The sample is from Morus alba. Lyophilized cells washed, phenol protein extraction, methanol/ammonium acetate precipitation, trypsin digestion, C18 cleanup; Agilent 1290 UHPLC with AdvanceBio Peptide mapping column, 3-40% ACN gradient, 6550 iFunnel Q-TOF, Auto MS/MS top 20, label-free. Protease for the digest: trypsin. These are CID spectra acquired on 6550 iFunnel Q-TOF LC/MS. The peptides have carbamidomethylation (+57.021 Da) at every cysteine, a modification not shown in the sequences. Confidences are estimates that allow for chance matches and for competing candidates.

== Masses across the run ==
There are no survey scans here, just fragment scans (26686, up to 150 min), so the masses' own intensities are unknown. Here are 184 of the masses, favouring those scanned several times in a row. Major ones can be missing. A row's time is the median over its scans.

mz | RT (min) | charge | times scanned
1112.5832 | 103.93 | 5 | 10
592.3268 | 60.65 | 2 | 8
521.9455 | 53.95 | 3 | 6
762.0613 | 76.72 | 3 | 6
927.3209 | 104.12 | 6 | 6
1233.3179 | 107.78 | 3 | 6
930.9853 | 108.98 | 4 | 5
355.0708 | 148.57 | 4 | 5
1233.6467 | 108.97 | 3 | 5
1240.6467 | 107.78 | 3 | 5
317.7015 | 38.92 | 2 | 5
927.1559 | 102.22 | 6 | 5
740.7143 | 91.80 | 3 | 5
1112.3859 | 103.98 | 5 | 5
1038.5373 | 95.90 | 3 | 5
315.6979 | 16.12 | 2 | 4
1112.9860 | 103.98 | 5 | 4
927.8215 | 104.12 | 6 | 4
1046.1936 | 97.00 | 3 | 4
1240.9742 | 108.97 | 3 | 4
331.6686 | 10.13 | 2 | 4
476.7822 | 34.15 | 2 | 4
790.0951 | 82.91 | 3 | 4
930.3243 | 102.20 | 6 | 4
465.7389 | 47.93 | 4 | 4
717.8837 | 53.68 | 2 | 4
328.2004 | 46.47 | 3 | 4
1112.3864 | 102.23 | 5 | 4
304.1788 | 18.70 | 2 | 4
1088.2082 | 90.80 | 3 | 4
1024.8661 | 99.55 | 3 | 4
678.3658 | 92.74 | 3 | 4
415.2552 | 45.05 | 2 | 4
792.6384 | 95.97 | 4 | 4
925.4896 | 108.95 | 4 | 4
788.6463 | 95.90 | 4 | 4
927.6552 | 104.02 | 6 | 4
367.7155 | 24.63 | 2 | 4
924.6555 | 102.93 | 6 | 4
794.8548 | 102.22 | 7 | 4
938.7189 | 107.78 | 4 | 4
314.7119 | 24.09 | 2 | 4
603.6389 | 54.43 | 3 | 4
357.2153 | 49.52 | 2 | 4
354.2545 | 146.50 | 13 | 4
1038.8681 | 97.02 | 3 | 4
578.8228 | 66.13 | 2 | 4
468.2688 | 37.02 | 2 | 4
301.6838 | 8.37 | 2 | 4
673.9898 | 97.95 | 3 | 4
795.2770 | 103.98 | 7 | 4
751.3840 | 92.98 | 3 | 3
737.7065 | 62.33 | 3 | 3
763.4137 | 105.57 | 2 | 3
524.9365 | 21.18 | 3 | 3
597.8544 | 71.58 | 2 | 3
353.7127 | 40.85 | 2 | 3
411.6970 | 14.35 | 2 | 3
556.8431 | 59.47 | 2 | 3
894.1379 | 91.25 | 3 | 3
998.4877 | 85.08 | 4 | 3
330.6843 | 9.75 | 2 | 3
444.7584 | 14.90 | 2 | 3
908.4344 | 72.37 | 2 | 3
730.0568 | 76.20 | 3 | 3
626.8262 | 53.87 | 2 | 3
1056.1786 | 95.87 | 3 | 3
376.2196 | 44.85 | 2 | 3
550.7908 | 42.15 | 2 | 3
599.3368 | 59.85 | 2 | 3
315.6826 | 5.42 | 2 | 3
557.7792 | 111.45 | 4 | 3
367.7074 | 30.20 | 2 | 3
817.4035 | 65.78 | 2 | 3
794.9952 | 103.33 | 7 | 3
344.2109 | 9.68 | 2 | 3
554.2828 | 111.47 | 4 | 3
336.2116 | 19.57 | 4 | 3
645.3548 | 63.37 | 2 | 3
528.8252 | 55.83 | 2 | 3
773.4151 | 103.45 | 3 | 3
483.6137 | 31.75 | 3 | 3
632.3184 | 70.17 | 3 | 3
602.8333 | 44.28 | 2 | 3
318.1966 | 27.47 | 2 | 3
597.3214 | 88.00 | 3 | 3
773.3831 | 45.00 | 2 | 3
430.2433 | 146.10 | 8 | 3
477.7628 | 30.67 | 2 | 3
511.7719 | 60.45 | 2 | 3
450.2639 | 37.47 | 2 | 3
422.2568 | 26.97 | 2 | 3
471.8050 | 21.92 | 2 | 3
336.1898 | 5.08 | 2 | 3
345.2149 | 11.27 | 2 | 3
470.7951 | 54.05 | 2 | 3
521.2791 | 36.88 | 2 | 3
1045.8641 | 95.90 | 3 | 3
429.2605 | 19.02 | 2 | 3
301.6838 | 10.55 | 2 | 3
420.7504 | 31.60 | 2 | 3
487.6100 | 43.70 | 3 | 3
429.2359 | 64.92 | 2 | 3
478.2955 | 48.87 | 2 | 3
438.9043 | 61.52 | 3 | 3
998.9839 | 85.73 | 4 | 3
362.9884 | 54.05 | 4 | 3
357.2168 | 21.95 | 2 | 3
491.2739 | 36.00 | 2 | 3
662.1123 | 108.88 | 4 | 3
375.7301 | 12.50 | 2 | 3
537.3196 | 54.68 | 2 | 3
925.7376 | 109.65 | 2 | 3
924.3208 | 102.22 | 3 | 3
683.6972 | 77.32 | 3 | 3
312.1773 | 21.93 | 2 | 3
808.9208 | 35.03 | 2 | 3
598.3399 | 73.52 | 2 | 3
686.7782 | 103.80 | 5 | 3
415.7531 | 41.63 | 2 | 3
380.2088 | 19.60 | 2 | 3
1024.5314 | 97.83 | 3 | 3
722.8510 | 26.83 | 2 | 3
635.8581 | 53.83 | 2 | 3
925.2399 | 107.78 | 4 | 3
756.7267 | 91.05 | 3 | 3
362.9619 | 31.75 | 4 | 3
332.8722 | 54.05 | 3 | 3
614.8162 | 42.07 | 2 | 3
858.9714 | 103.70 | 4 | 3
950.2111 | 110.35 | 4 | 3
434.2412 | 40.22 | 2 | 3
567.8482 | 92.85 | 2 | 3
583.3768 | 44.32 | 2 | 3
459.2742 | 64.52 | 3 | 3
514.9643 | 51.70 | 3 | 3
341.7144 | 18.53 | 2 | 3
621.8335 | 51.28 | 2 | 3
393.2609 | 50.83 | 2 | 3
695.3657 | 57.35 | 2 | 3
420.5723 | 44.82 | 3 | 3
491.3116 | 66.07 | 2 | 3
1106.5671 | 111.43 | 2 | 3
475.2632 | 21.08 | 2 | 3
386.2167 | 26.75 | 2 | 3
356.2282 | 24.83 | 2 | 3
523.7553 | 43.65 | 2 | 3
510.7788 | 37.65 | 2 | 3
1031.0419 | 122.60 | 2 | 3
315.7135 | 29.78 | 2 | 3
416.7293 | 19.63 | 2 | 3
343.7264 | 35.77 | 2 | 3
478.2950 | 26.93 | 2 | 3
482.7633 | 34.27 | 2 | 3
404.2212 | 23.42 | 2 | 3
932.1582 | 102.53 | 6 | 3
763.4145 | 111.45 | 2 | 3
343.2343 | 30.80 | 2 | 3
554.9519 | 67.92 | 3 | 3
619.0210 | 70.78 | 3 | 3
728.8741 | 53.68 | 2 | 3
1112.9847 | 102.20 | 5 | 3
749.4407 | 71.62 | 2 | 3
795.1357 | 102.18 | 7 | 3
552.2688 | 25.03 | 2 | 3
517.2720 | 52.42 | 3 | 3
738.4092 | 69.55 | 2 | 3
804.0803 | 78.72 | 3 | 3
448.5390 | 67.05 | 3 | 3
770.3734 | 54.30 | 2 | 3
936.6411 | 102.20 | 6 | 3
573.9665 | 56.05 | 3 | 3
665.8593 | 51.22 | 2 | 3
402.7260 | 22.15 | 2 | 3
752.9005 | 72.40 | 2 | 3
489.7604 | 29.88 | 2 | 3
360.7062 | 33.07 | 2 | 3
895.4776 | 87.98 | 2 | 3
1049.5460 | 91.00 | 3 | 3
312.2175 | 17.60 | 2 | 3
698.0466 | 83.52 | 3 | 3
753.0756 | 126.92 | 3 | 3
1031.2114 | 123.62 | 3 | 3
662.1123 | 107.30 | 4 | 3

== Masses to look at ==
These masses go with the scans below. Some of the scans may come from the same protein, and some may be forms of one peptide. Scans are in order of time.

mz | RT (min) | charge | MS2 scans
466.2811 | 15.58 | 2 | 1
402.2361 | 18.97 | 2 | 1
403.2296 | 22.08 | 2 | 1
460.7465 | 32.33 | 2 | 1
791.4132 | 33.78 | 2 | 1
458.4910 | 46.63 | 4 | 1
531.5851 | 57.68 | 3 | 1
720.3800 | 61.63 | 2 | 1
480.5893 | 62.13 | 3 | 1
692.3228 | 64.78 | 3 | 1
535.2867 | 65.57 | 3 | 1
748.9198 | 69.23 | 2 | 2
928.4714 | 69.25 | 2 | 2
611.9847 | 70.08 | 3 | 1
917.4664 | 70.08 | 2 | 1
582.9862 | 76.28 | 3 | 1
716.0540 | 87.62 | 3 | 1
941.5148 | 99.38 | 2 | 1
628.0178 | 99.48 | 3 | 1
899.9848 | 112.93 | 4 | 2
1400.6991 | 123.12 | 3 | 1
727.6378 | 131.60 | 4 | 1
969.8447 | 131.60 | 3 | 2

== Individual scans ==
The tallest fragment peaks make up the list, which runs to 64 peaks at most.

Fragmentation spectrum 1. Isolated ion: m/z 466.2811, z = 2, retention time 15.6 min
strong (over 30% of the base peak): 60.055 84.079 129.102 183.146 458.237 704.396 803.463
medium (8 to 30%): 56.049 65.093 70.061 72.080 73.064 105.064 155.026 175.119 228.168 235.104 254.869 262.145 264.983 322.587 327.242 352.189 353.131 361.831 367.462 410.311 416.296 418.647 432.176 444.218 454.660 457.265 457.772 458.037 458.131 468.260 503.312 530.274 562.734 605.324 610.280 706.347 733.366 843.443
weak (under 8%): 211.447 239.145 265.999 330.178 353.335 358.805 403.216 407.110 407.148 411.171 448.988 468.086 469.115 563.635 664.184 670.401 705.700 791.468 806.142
Shortlist:
#1 KVVTELSR (confidence 98%)
Source protein: Chaperone protein (L484_004713, W9RSC3, Morus notabilis)
Fragment annotation:
* 72.080 = immonium V
* 175.119 = y1
* 228.168 = b2
* 327.242 = b3
* 457.772 = precursor-NH3^2+
* 605.324 = y5
* 704.396 = y6
* 803.463 = y7

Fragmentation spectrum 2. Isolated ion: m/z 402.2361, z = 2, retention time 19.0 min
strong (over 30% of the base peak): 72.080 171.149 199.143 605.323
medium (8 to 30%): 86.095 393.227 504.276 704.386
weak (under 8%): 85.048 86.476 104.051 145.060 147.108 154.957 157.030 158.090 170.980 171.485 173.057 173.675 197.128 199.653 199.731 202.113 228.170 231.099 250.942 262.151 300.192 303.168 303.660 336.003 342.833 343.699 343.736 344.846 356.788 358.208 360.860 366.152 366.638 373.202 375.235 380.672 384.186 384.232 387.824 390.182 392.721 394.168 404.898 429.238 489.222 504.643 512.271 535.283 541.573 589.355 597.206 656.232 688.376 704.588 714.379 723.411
Shortlist:
#1 VVTELSR (confidence 95%)
Source protein: Chaperone protein (L484_004713, W9RSC3, Morus notabilis)
Fragment annotation:
* 72.080 = immonium V
* 86.095 = immonium L/I
* 158.090 = y1-NH3
* 171.149 = a2
* 199.143 = b2
* 231.099 = internal-TE
* 262.151 = y2
* 300.192 = b3
* 303.168 = y5^2+
* 343.699 = y6-H2O^2+
* 358.208 = y3-NH3
* 375.235 = y3
* 393.227 = precursor-H2O^2+
* 429.238 = b4
* 504.276 = y4
* 605.323 = y5
* 704.386 = y6

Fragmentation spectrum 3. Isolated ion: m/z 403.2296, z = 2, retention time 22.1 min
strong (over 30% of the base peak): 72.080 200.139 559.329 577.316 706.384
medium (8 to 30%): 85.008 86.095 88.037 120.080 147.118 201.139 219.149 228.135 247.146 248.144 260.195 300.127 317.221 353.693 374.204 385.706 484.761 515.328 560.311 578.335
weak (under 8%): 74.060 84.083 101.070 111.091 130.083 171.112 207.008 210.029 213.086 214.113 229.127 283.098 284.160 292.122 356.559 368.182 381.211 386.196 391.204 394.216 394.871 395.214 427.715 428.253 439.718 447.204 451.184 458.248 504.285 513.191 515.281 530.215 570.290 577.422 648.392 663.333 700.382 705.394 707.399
Shortlist:
#1 VFNQGLK (confidence 65%)
#2 something else (confidence 35%)
Source protein: Chaperone protein (L484_004713, W9RSC3, Morus notabilis), if the peptide is right
Fragment annotation:
* 72.080 = immonium V
* 86.095 = immonium L/I
* 101.070 = immonium Q
* 120.080 = immonium F
* 171.112 = internal-GL
* 219.149 = a2
* 247.146 = b2
* 260.195 = y2
* 317.221 = y3
* 353.693 = y6^2+
* 428.253 = y4-NH3
* 559.329 = y5
* 706.384 = y6

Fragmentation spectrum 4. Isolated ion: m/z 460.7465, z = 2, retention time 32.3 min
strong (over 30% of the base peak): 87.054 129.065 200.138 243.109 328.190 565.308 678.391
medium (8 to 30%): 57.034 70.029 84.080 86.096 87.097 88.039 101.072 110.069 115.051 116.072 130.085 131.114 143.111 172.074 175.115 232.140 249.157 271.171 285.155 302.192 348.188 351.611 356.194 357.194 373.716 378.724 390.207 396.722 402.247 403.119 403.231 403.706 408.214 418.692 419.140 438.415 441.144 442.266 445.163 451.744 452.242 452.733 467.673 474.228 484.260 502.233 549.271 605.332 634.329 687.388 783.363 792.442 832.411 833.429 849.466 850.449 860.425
Shortlist:
#1 AGNLYNLR (confidence 90%)
Source protein: DA protein (A0A6C0TJ96, Morus alba)
Fragment annotation:
* 86.096 = immonium L/I
* 87.054 = immonium N
* 101.072 = a2
* 129.065 = b2
* 243.109 = b3
* 285.155 = internal-GNL
* 356.194 = b4
* 396.722 = y6^2+
* 402.247 = y3
* 451.744 = precursor-H2O^2+
* 452.242 = precursor-NH3^2+
* 502.233 = b5-NH3
* 565.308 = y4
* 678.391 = y5
* 792.442 = y6
* 849.466 = y7

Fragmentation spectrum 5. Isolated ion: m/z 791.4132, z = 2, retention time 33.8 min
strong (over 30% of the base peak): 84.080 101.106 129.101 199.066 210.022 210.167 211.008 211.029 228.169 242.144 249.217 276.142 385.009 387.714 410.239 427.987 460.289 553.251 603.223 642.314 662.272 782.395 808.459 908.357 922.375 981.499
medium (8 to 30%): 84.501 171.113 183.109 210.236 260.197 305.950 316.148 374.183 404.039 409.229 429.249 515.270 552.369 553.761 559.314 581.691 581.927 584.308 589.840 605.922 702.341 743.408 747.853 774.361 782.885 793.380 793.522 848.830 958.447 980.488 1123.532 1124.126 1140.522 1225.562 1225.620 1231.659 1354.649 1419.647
Shortlist:
#1 KVESASGDTTFQALK (confidence 90%)
Source protein: Chaperone protein (L484_004713, W9RSC3, Morus notabilis)
Fragment annotation:
* 84.080 = immonium K-NH3
* 101.106 = a1
* 129.101 = y1-H2O
* 228.169 = b2
* 260.197 = y2
* 316.148 = internal-VES
* 553.251 = b11-H2O^2+
* 553.761 = b11-NH3^2+
* 584.308 = b6-H2O
* 642.314 = b7-NH3
* 774.361 = b8
* 782.395 = precursor-H2O^2+
* 782.885 = precursor-NH3^2+
* 808.459 = y7
* 958.447 = b10-H2O
* 980.488 = y9
* 1123.532 = b11
* 1225.620 = y12
* 1354.649 = y13

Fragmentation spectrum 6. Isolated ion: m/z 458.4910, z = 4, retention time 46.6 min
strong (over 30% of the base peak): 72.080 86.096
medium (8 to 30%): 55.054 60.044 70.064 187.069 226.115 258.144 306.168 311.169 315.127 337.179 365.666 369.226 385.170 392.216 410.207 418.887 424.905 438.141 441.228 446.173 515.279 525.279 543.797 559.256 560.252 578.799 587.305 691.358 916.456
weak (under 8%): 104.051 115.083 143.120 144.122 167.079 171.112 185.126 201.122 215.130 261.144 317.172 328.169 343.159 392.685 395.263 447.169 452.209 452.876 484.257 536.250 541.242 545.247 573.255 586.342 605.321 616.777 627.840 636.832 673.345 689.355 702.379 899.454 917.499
Shortlist:
#1 AGEIGMVSGIPQEHLHR (confidence 99%)
Source protein: NADH dehydrogenase [ubiquinone] iron-sulfur protein 4, mitochondrial (L484_009380, W9RS61, Morus notabilis)
Fragment annotation:
* 60.044 = immonium S
* 70.064 = immonium P
* 72.080 = immonium V
* 86.096 = immonium L/I
* 104.051 = immonium M
* 171.112 = internal-IG
* 187.069 = internal-GE
* 226.115 = internal-PQ
* 258.144 = internal-SGI
* 306.168 = y7^3+
* 337.179 = y5-H2O^2+
* 410.207 = y6^2+
* 424.905 = y11^3+
* 515.279 = y8^2+
* 525.279 = y14^3+
* 541.242 = b6-H2O
* 543.797 = y9^2+
* 559.256 = b6
* 578.799 = y10-NH3^2+
* 587.305 = y10^2+
* 627.840 = y11-H2O^2+
* 636.832 = y11^2+
* 673.345 = y5-H2O
* 691.358 = y5
* 899.454 = y7-NH3
* 916.456 = y7

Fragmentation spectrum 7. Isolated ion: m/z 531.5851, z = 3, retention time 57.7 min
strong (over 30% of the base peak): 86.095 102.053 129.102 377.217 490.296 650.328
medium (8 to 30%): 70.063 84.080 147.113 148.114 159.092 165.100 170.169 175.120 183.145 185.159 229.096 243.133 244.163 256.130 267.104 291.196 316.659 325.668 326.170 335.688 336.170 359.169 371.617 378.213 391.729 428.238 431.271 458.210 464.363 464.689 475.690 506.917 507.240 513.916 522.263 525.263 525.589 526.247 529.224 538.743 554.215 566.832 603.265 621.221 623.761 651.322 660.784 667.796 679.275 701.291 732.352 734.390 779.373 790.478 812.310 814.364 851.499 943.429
Shortlist:
#1 DTHEAFLECLTTR (confidence 99%)
Source protein: DA protein (A0A6C0TJ96, Morus alba)
Fragment annotation:
* 86.095 = immonium L/I
* 102.053 = immonium E
* 175.120 = y1
* 316.659 = y5-H2O^2+
* 325.668 = y5^2+
* 377.217 = y3
* 490.296 = y4
* 525.589 = precursor-H2O^3+
* 554.215 = b5
* 650.328 = y5
* 701.291 = b6
* 779.373 = y6
* 814.364 = b7
* 943.429 = b8

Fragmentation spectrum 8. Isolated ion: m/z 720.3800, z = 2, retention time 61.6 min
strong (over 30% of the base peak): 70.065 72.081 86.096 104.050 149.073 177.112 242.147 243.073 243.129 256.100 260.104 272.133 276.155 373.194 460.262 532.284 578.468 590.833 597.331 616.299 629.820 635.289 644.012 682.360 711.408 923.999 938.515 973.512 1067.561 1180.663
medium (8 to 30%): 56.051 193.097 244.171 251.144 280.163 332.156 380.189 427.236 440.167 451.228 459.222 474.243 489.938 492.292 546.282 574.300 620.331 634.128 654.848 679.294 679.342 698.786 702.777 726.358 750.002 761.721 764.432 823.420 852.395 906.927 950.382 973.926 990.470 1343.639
Shortlist:
#1 MQLEVELHALEK (confidence 98%)
Source protein: Chaperone protein (L484_004713, W9RSC3, Morus notabilis)
Fragment annotation:
* 72.081 = immonium V
* 86.096 = immonium L/I
* 104.050 = immonium M
* 260.104 = b2
* 276.155 = y2
* 373.194 = b3
* 380.189 = internal-ELH
* 451.228 = internal-ELHA
* 574.300 = b10-NH3^2+
* 590.833 = y10^2+
* 597.331 = y5
* 654.848 = y11^2+
* 938.515 = y8
* 1067.561 = y9
* 1180.663 = y10

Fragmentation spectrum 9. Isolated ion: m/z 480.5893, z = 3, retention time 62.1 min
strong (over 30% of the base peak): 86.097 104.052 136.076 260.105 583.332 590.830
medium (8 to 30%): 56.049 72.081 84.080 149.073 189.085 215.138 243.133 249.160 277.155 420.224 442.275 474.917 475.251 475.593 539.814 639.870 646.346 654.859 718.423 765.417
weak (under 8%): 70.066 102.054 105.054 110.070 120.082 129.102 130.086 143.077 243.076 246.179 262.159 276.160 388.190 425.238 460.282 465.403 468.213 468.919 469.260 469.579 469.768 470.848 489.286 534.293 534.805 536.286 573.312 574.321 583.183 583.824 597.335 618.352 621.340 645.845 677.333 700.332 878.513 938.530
Same neutral mass as scan 8, in a different charge state. Recurring here: that scan's b2, y2, y5, y8, y10^2+ and y11^2+.
Shortlist:
#1 MQLEVELHALEK (confidence 99%)
Source protein: Chaperone protein (L484_004713, W9RSC3, Morus notabilis)
Fragment annotation:
* 72.081 = immonium V
* 84.080 = immonium K-NH3
* 86.097 = immonium L/I
* 102.054 = immonium E
* 104.052 = immonium M
* 105.054 = immonium M 13C
* 110.070 = immonium H
* 129.102 = y1-H2O
* 130.086 = y1-NH3
* 215.138 = internal-LE-CO
* 243.076 = b2-NH3
* 243.133 = internal-LE
* 260.105 = b2
* 276.160 = y2
* 460.282 = y4
* 469.768 = y8^2+
* 474.917 = precursor-NH3^3+
* 475.251 = precursor-NH3^3+ 13C
* 534.293 = y9^2+
* 590.830 = y10^2+
* 597.335 = y5
* 645.845 = y11-H2O^2+
* 646.346 = y11-NH3^2+
* 654.859 = y11^2+
* 938.530 = y8

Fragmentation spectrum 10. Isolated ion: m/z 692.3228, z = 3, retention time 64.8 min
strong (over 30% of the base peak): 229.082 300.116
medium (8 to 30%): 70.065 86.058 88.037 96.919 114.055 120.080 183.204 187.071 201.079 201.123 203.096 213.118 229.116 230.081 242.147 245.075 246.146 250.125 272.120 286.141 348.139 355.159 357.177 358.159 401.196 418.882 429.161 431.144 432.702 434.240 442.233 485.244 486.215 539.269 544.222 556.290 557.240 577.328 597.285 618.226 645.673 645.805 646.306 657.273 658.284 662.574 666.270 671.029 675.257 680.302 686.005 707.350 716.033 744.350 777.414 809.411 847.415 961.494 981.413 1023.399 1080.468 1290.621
Shortlist:
#1 (ac)-ADAEDIQPLVCDNGTGMVK (confidence 99%)
Source protein: Actin-7 (L484_007901, W9REV6, Morus notabilis)
Fragment annotation:
* 70.065 = immonium P
* 114.055 = b1
* 229.082 = b2
* 272.120 = a3
* 300.116 = b3
* 357.177 = internal-DIQ
* 358.159 = internal-EDI
* 429.161 = b4
* 431.144 = internal-DAED
* 434.240 = y4
* 486.215 = internal-EDIQ
* 597.285 = y11^2+
* 645.805 = y12^2+
* 657.273 = b6
* 981.413 = y9
* 1080.468 = y10
* 1290.621 = y12

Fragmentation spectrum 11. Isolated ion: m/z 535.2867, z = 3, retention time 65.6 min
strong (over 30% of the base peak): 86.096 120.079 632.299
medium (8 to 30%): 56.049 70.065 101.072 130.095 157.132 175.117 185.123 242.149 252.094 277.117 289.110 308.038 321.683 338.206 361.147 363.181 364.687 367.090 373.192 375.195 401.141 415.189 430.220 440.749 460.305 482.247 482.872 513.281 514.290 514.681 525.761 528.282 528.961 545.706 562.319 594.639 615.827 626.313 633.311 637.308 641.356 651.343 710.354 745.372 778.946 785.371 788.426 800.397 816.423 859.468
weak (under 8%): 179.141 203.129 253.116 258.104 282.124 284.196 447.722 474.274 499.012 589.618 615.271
Shortlist:
#1 REELLFALQEAER (confidence 99%)
Source protein: Chaperone protein (L484_004713, W9RSC3, Morus notabilis)
Fragment annotation:
* 86.096 = immonium L/I
* 120.079 = immonium F
* 175.117 = y1
* 242.149 = internal-LQ
* 258.104 = internal-QE
* 364.687 = y6-NH3^2+
* 373.192 = y6^2+
* 375.195 = y3
* 415.189 = b3
* 482.247 = y8^2+
* 528.282 = b4
* 615.271 = y5-NH3
* 632.299 = y5
* 641.356 = b5
* 651.343 = y11-NH3^2+
* 745.372 = y6
* 788.426 = b6
* 816.423 = y7
* 859.468 = b7

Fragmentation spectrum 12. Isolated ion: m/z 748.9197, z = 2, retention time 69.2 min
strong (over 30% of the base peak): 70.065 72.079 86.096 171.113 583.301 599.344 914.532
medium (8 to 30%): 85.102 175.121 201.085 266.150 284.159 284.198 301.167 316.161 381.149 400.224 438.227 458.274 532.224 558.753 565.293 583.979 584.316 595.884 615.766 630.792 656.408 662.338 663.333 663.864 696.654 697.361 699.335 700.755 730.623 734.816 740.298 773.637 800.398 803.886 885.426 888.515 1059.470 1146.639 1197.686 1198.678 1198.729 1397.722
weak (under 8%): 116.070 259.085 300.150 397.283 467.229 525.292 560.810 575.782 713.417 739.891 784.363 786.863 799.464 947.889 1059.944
Shortlist:
#1 VAEPSVPDTISILR (confidence 45%)
#2 something else (confidence 55%)
Source protein: Chaperone protein (L484_004713, W9RSC3, Morus notabilis), if the peptide is right
Fragment annotation:
* 70.065 = immonium P
* 72.079 = immonium V
* 86.096 = immonium L/I
* 171.113 = b2
* 175.121 = y1
* 201.085 = internal-AE
* 266.150 = internal-PSV-H2O
* 284.159 = internal-PSV
* 300.150 = b3
* 565.293 = b6-H2O
* 583.301 = b6
* 599.344 = y11^2+
* 662.338 = b7-H2O
* 663.864 = y12^2+
* 799.464 = y7-H2O
* 914.532 = y8
* 1197.686 = y11

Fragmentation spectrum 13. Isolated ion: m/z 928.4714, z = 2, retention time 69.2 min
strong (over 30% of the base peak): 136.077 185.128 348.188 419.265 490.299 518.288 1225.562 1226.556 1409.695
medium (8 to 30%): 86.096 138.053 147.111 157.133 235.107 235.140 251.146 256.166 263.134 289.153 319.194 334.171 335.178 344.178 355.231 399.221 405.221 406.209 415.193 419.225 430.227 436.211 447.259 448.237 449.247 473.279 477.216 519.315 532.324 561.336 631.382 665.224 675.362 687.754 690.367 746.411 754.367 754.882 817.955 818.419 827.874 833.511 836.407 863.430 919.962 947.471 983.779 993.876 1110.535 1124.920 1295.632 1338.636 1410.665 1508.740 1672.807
Shortlist:
#1 LAYVALDYEQELETAK (confidence 99%)
Source protein: Actin-7 (L484_007901, W9REV6, Morus notabilis)
Fragment annotation:
* 86.096 = immonium L/I
* 136.077 = immonium Y
* 147.111 = y1
* 157.133 = a2
* 185.128 = b2
* 235.107 = internal-AY
* 319.194 = y3
* 344.178 = internal-LET
* 348.188 = b3
* 399.221 = internal-VALD
* 419.265 = a4
* 430.227 = y4-H2O
* 447.259 = b4
* 448.237 = y4
* 490.299 = a5
* 518.288 = b5
* 631.382 = b6
* 690.367 = y6
* 746.411 = b7
* 754.882 = y13^2+
* 818.419 = y7
* 836.407 = y14^2+
* 863.430 = y15-NH3^2+
* 919.962 = precursor-NH3^2+
* 947.471 = y8
* 1110.535 = y9
* 1225.562 = y10
* 1226.556 = y10 13C
* 1295.632 = b11
* 1338.636 = y11
* 1409.695 = y12
* 1508.740 = y13

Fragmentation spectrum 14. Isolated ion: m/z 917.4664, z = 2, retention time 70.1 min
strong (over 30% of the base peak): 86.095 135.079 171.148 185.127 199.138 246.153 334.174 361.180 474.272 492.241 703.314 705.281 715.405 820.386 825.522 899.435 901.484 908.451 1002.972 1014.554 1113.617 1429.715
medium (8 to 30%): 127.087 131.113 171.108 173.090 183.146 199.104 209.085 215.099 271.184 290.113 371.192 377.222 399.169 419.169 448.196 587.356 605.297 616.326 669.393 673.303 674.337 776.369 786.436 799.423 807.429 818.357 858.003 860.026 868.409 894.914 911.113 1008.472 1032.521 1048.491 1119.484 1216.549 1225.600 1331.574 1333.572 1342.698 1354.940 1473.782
Shortlist:
#1 YGLASDNVIDAQLIDAR (confidence 99%)
Source protein: DA protein (A0A6C0TJ96, Morus alba)
Fragment annotation:
* 86.095 = immonium L/I
* 185.127 = internal-LA
* 246.153 = y2
* 334.174 = b3
* 361.180 = y3
* 474.272 = y4
* 492.241 = b5
* 587.356 = y5
* 703.314 = b7-H2O
* 715.405 = y6
* 786.436 = y7
* 807.429 = y15^2+
* 820.386 = b8
* 901.484 = y8
* 908.451 = precursor-H2O^2+
* 1014.554 = y9
* 1048.491 = b10
* 1113.617 = y10
* 1342.698 = y12
* 1429.715 = y13
* 1473.782 = b14

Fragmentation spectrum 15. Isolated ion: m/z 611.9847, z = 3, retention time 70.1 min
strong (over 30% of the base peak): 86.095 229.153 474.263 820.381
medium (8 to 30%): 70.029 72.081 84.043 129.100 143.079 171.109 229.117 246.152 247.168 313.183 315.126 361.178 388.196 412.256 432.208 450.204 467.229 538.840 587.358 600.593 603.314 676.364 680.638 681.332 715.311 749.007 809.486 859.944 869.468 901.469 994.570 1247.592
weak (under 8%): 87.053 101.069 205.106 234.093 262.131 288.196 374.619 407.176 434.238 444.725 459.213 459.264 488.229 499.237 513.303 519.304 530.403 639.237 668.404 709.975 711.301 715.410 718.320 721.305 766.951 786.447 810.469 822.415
The same neutral mass as scan 14, at another charge and at about the same time. Shared peaks include scan 14's b8, y2, y3, y4, y5, y6, y7 and y8.
Shortlist:
#1 YGLASDNVIDAQLIDAR (confidence 99%)
Source protein: DA protein (A0A6C0TJ96, Morus alba)
Fragment annotation:
* 72.081 = immonium V
* 84.043 = immonium Q-NH3
* 86.095 = immonium L/I
* 246.152 = y2
* 361.178 = y3
* 474.263 = y4
* 587.358 = y5
* 715.410 = y6
* 721.305 = b7
* 786.447 = y7
* 820.381 = b8
* 901.469 = y8
* 1247.592 = b12

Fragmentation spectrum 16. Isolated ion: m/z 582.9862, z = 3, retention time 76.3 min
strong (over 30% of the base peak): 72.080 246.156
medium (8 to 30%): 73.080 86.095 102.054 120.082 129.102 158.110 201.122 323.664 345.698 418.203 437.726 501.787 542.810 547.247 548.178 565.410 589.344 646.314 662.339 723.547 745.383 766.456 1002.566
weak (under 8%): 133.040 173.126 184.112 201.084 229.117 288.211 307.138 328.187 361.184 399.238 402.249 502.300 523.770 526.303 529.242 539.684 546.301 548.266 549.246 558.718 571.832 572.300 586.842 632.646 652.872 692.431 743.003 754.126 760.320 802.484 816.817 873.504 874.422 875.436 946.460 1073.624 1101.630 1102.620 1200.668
Shortlist:
#1 ADFIQAVERSIAGIEK (confidence 85%)
#2 something else (confidence 15%)
Source protein: ATP-dependent zinc metalloprotease FTSH 9 (L484_022057, W9RPJ8, Morus notabilis)
Fragment annotation:
* 72.080 = immonium V
* 86.095 = immonium L/I
* 102.054 = immonium E
* 120.082 = immonium F
* 129.102 = y1-H2O
* 501.787 = y9^2+
* 542.810 = y10-NH3^2+
* 586.842 = y11^2+
* 646.314 = b6
* 745.383 = b7
* 873.504 = y8
* 874.422 = b8
* 1002.566 = y9
* 1101.630 = y10

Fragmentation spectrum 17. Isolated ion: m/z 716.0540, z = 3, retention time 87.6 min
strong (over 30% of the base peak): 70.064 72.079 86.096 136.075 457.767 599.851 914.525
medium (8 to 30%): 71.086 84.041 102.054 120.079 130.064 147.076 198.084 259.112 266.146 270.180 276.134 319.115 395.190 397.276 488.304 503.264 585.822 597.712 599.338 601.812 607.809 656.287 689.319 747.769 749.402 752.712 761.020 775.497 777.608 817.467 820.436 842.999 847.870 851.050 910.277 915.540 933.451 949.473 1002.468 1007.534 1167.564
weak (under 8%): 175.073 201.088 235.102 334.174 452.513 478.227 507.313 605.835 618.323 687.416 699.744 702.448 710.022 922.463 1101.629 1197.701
Shortlist:
#1 FQQVFVAEPSVPDTISILR (confidence 99%)
Source protein: Chaperone protein (L484_004713, W9RSC3, Morus notabilis)
Fragment annotation:
* 70.064 = immonium P
* 72.079 = immonium V
* 86.096 = immonium L/I
* 102.054 = immonium E
* 120.079 = immonium F
* 201.088 = internal-AE
* 259.112 = b2-NH3
* 276.134 = b2
* 457.767 = y8^2+
* 503.264 = b4
* 507.313 = y9^2+
* 599.338 = y11^2+
* 702.448 = y6
* 749.402 = b6
* 817.467 = y7
* 820.436 = b7
* 914.525 = y8
* 949.473 = b8
* 1197.701 = y11

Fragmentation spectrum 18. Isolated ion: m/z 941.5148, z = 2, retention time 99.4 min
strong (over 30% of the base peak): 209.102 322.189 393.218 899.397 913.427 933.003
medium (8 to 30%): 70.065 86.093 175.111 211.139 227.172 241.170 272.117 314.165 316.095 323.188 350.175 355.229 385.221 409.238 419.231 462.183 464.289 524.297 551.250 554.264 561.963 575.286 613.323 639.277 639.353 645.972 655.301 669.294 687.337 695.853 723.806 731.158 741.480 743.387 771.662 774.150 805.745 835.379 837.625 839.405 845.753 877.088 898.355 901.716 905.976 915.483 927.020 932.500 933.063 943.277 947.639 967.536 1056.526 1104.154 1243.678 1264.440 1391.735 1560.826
Shortlist:
#1 AHIAVFNTLLQVLDDGR (confidence 90%)
Source protein: Chaperone protein (L484_004713, W9RSC3, Morus notabilis)
Fragment annotation:
* 209.102 = b2
* 322.189 = b3
* 393.218 = b4
* 575.286 = y5
* 613.323 = y11-H2O^2+
* 639.353 = b6
* 915.483 = y8
* 932.500 = precursor-H2O^2+
* 933.003 = precursor-NH3^2+
* 967.536 = b9
* 1243.678 = y11
* 1560.826 = y14

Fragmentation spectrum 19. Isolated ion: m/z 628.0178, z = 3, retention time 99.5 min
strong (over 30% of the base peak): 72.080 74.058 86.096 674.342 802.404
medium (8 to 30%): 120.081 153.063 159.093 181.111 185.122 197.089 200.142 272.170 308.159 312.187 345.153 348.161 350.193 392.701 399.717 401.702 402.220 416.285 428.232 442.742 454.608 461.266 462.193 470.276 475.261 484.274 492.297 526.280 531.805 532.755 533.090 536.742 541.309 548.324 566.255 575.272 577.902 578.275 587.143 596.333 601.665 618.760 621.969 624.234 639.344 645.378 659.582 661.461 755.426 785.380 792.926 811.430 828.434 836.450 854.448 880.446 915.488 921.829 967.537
Same neutral mass as scan 18, at another charge and at about the same time. The peaks in common include scan 18's b9, y5 and y8.
Shortlist:
#1 AHIAVFNTLLQVLDDGR (confidence 90%)
Source protein: Chaperone protein (L484_004713, W9RSC3, Morus notabilis)
Fragment annotation:
* 72.080 = immonium V
* 74.058 = immonium T
* 86.096 = immonium L/I
* 120.081 = immonium F
* 181.111 = a2
* 392.701 = y7-H2O^2+
* 401.702 = y7^2+
* 462.193 = y4
* 475.261 = b9-H2O^2+
* 484.274 = b9^2+
* 492.297 = b5
* 531.805 = b10-H2O^2+
* 575.272 = y5
* 596.333 = b11-NH3^2+
* 645.378 = b12-H2O^2+
* 674.342 = y6
* 785.380 = y7-NH3
* 802.404 = y7
* 836.450 = b8-H2O
* 854.448 = b8
* 915.488 = y8
* 967.537 = b9

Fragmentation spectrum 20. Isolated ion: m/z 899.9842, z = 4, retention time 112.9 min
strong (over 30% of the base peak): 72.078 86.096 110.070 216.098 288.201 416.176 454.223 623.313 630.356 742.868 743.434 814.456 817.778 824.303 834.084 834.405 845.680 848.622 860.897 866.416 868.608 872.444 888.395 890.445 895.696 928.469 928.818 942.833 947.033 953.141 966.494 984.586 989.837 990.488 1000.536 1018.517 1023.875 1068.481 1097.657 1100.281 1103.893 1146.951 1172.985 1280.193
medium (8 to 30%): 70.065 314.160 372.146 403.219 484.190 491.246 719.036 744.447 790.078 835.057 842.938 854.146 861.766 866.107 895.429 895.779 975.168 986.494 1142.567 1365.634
Shortlist:
#1 TNEAIATAHELAMSAGHAQFTPLHLAVALINDLR (confidence 90%)
Source protein: Chaperone protein (L484_004713, W9RSC3, Morus notabilis)
Fragment annotation:
* 70.065 = immonium P
* 72.078 = immonium V
* 86.096 = immonium L/I
* 110.070 = immonium H
* 216.098 = b2
* 288.201 = y2
* 416.176 = b4
* 630.356 = y5
* 743.434 = y6
* 834.084 = b24^3+
* 895.429 = b26^3+
* 928.469 = b27^3+
* 984.586 = y9
* 989.837 = b29^3+
* 1068.481 = b21-NH3^2+
* 1097.657 = y10
* 1103.893 = b32^3+
* 1280.193 = y24^2+

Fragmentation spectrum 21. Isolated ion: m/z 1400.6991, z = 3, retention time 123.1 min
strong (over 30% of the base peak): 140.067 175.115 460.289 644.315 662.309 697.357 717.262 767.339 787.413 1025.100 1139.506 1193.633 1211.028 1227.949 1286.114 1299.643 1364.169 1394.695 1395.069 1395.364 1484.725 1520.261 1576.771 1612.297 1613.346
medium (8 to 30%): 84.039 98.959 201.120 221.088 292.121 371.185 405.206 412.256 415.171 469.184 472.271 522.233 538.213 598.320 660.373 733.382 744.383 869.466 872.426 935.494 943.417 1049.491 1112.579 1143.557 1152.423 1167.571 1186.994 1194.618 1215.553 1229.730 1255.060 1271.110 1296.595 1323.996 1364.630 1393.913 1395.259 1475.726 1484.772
Shortlist:
#1 YGAIQEVESAIAQLEGTTDENLMLTETVGPEHIAEVVSR (confidence 90%)
Source protein: Chaperone protein (L484_004713, W9RSC3, Morus notabilis)
Fragment annotation:
* 221.088 = b2
* 405.206 = b4
* 460.289 = y4
* 644.315 = b6-H2O
* 660.373 = y6
* 662.309 = b6
* 872.426 = b8-H2O
* 1112.579 = y20^2+
* 1143.557 = b11-H2O
* 1193.633 = y11
* 1271.110 = y23^2+
* 1299.643 = y24^2+
* 1364.169 = y25^2+
* 1394.695 = precursor-H2O^3+
* 1475.726 = y27-H2O^2+
* 1484.725 = y27^2+
* 1520.261 = y28^2+
* 1576.771 = y29^2+
* 1612.297 = y30^2+

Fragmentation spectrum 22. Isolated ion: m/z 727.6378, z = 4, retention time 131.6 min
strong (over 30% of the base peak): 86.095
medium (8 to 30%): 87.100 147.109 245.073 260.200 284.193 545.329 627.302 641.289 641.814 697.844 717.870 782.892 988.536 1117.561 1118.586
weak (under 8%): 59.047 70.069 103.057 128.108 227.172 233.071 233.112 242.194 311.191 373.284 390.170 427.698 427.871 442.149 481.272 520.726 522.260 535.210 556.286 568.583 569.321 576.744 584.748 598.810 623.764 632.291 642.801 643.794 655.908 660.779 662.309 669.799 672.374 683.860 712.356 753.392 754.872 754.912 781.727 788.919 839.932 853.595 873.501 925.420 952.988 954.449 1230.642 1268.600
Shortlist:
#1 ACGDTHLAVDQLILGLLEDSQIGDLLK (confidence 99%)
Source protein: Chaperone protein (L484_004713, W9RSC3, Morus notabilis)
Fragment annotation:
* 86.095 = immonium L/I
* 260.200 = y2
* 373.284 = y3
* 520.726 = b10^2+
* 545.329 = y5
* 584.748 = b11^2+
* 632.291 = b12-H2O^2+
* 641.289 = b12^2+
* 672.374 = y12^2+
* 697.844 = b13^2+
* 782.892 = b15^2+
* 873.501 = y8
* 925.420 = b9
* 988.536 = y9
* 1117.561 = y10
* 1230.642 = y11

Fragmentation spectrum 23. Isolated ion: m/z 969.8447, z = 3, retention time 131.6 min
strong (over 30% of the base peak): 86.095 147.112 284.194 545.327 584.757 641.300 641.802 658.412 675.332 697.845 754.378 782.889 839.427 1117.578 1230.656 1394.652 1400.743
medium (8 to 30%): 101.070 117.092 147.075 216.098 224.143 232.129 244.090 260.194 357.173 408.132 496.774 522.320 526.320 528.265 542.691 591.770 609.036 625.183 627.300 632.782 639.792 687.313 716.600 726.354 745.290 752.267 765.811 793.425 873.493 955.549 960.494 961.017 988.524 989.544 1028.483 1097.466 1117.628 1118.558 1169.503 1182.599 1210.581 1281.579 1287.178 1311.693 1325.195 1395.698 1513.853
The same neutral mass as scan 22, at another charge and at about the same time. The peaks in common include that scan's b13^2+, b15^2+, y2, y5, y8, y9, y10 and y11.
Shortlist:
#1 ACGDTHLAVDQLILGLLEDSQIGDLLK (confidence 99%)
Source protein: Chaperone protein (L484_004713, W9RSC3, Morus notabilis)
Fragment annotation:
* 86.095 = immonium L/I
* 101.070 = immonium Q
* 147.112 = y1
* 216.098 = internal-SQ
* 244.090 = internal-DQ
* 260.194 = y2
* 284.194 = internal-LAV
* 357.173 = internal-DQL
* 545.327 = y5
* 584.757 = b11^2+
* 632.782 = b12-NH3^2+
* 641.300 = b12^2+
* 641.802 = b12^2+ 13C
* 658.412 = y6
* 697.845 = b13^2+
* 754.378 = b14^2+
* 782.889 = b15^2+
* 839.427 = b16^2+
* 873.493 = y8
* 960.494 = b18^2+
* 988.524 = y9
* 1117.578 = y10
* 1210.581 = b23^2+
* 1230.656 = y11
* 1281.579 = b12
* 1394.652 = b13
* 1400.743 = y13
* 1513.853 = y14

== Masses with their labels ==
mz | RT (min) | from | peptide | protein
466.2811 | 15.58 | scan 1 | KVVTELSR | Chaperone protein (W9RSC3)
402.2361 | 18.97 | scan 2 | VVTELSR | Chaperone protein (W9RSC3)
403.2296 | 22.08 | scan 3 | VFNQGLK (uncertain) | Chaperone protein (W9RSC3), if the peptide is right
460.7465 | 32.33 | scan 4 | AGNLYNLR | DA protein (A0A6C0TJ96)
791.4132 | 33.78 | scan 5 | KVESASGDTTFQALK | Chaperone protein (W9RSC3)
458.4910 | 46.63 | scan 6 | AGEIGMVSGIPQEHLHR | NADH dehydrogenase [ubiquinone] iron-sulfur protein 4, mitochondrial (W9RS61)
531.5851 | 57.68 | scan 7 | DTHEAFLECLTTR | DA protein (A0A6C0TJ96)
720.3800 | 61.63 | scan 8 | MQLEVELHALEK | Chaperone protein (W9RSC3)
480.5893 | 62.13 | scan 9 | MQLEVELHALEK | Chaperone protein (W9RSC3)
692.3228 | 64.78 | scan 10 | (ac)-ADAEDIQPLVCDNGTGMVK | Actin-7 (W9REV6)
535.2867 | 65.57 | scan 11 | REELLFALQEAER | Chaperone protein (W9RSC3)
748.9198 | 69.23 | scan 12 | VAEPSVPDTISILR (only a guess) | Chaperone protein (W9RSC3), if the peptide is right
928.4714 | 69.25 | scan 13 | LAYVALDYEQELETAK | Actin-7 (W9REV6)
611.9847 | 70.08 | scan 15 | YGLASDNVIDAQLIDAR | DA protein (A0A6C0TJ96)
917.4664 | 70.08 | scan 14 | YGLASDNVIDAQLIDAR | DA protein (A0A6C0TJ96)
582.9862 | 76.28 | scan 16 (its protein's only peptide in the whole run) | ADFIQAVERSIAGIEK | ATP-dependent zinc metalloprotease FTSH 9 (W9RPJ8) (rests on one peptide)
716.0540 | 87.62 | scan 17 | FQQVFVAEPSVPDTISILR | Chaperone protein (W9RSC3)
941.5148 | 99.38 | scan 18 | AHIAVFNTLLQVLDDGR | Chaperone protein (W9RSC3)
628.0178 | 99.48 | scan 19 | AHIAVFNTLLQVLDDGR | Chaperone protein (W9RSC3)
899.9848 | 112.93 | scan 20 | TNEAIATAHELAMSAGHAQFTPLHLAVALINDLR | Chaperone protein (W9RSC3)
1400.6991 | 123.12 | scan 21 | YGAIQEVESAIAQLEGTTDENLMLTETVGPEHIAEVVSR | Chaperone protein (W9RSC3)
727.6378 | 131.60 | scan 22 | ACGDTHLAVDQLILGLLEDSQIGDLLK | Chaperone protein (W9RSC3)
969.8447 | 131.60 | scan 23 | ACGDTHLAVDQLILGLLEDSQIGDLLK | Chaperone protein (W9RSC3)

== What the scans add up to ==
- Scans 1, 2, 5, 8, 9, 11, 17, 18, 19, 20, 21, 22 and 23: 10 peptides of Chaperone protein (L484_004713, W9RSC3, Morus notabilis). These scans cover residues 10-43, 103-129, 152-166, 335-353, 422-433, 481-493, 505-543, 683-699 and 826-833 of its 911 residues. Scans 3 and 12 may belong here too.
- Scans 4, 7, 14 and 15: 3 peptides of DA protein (A0A6C0TJ96, Morus alba). These scans cover residues 29-41, 199-215 and 436-443 of its 550 residues.
- Scans 10 and 13: 2 peptides of Actin-7 (L484_007901, W9REV6, Morus notabilis). These scans cover residues 2-20 and 218-233 of its 377 residues.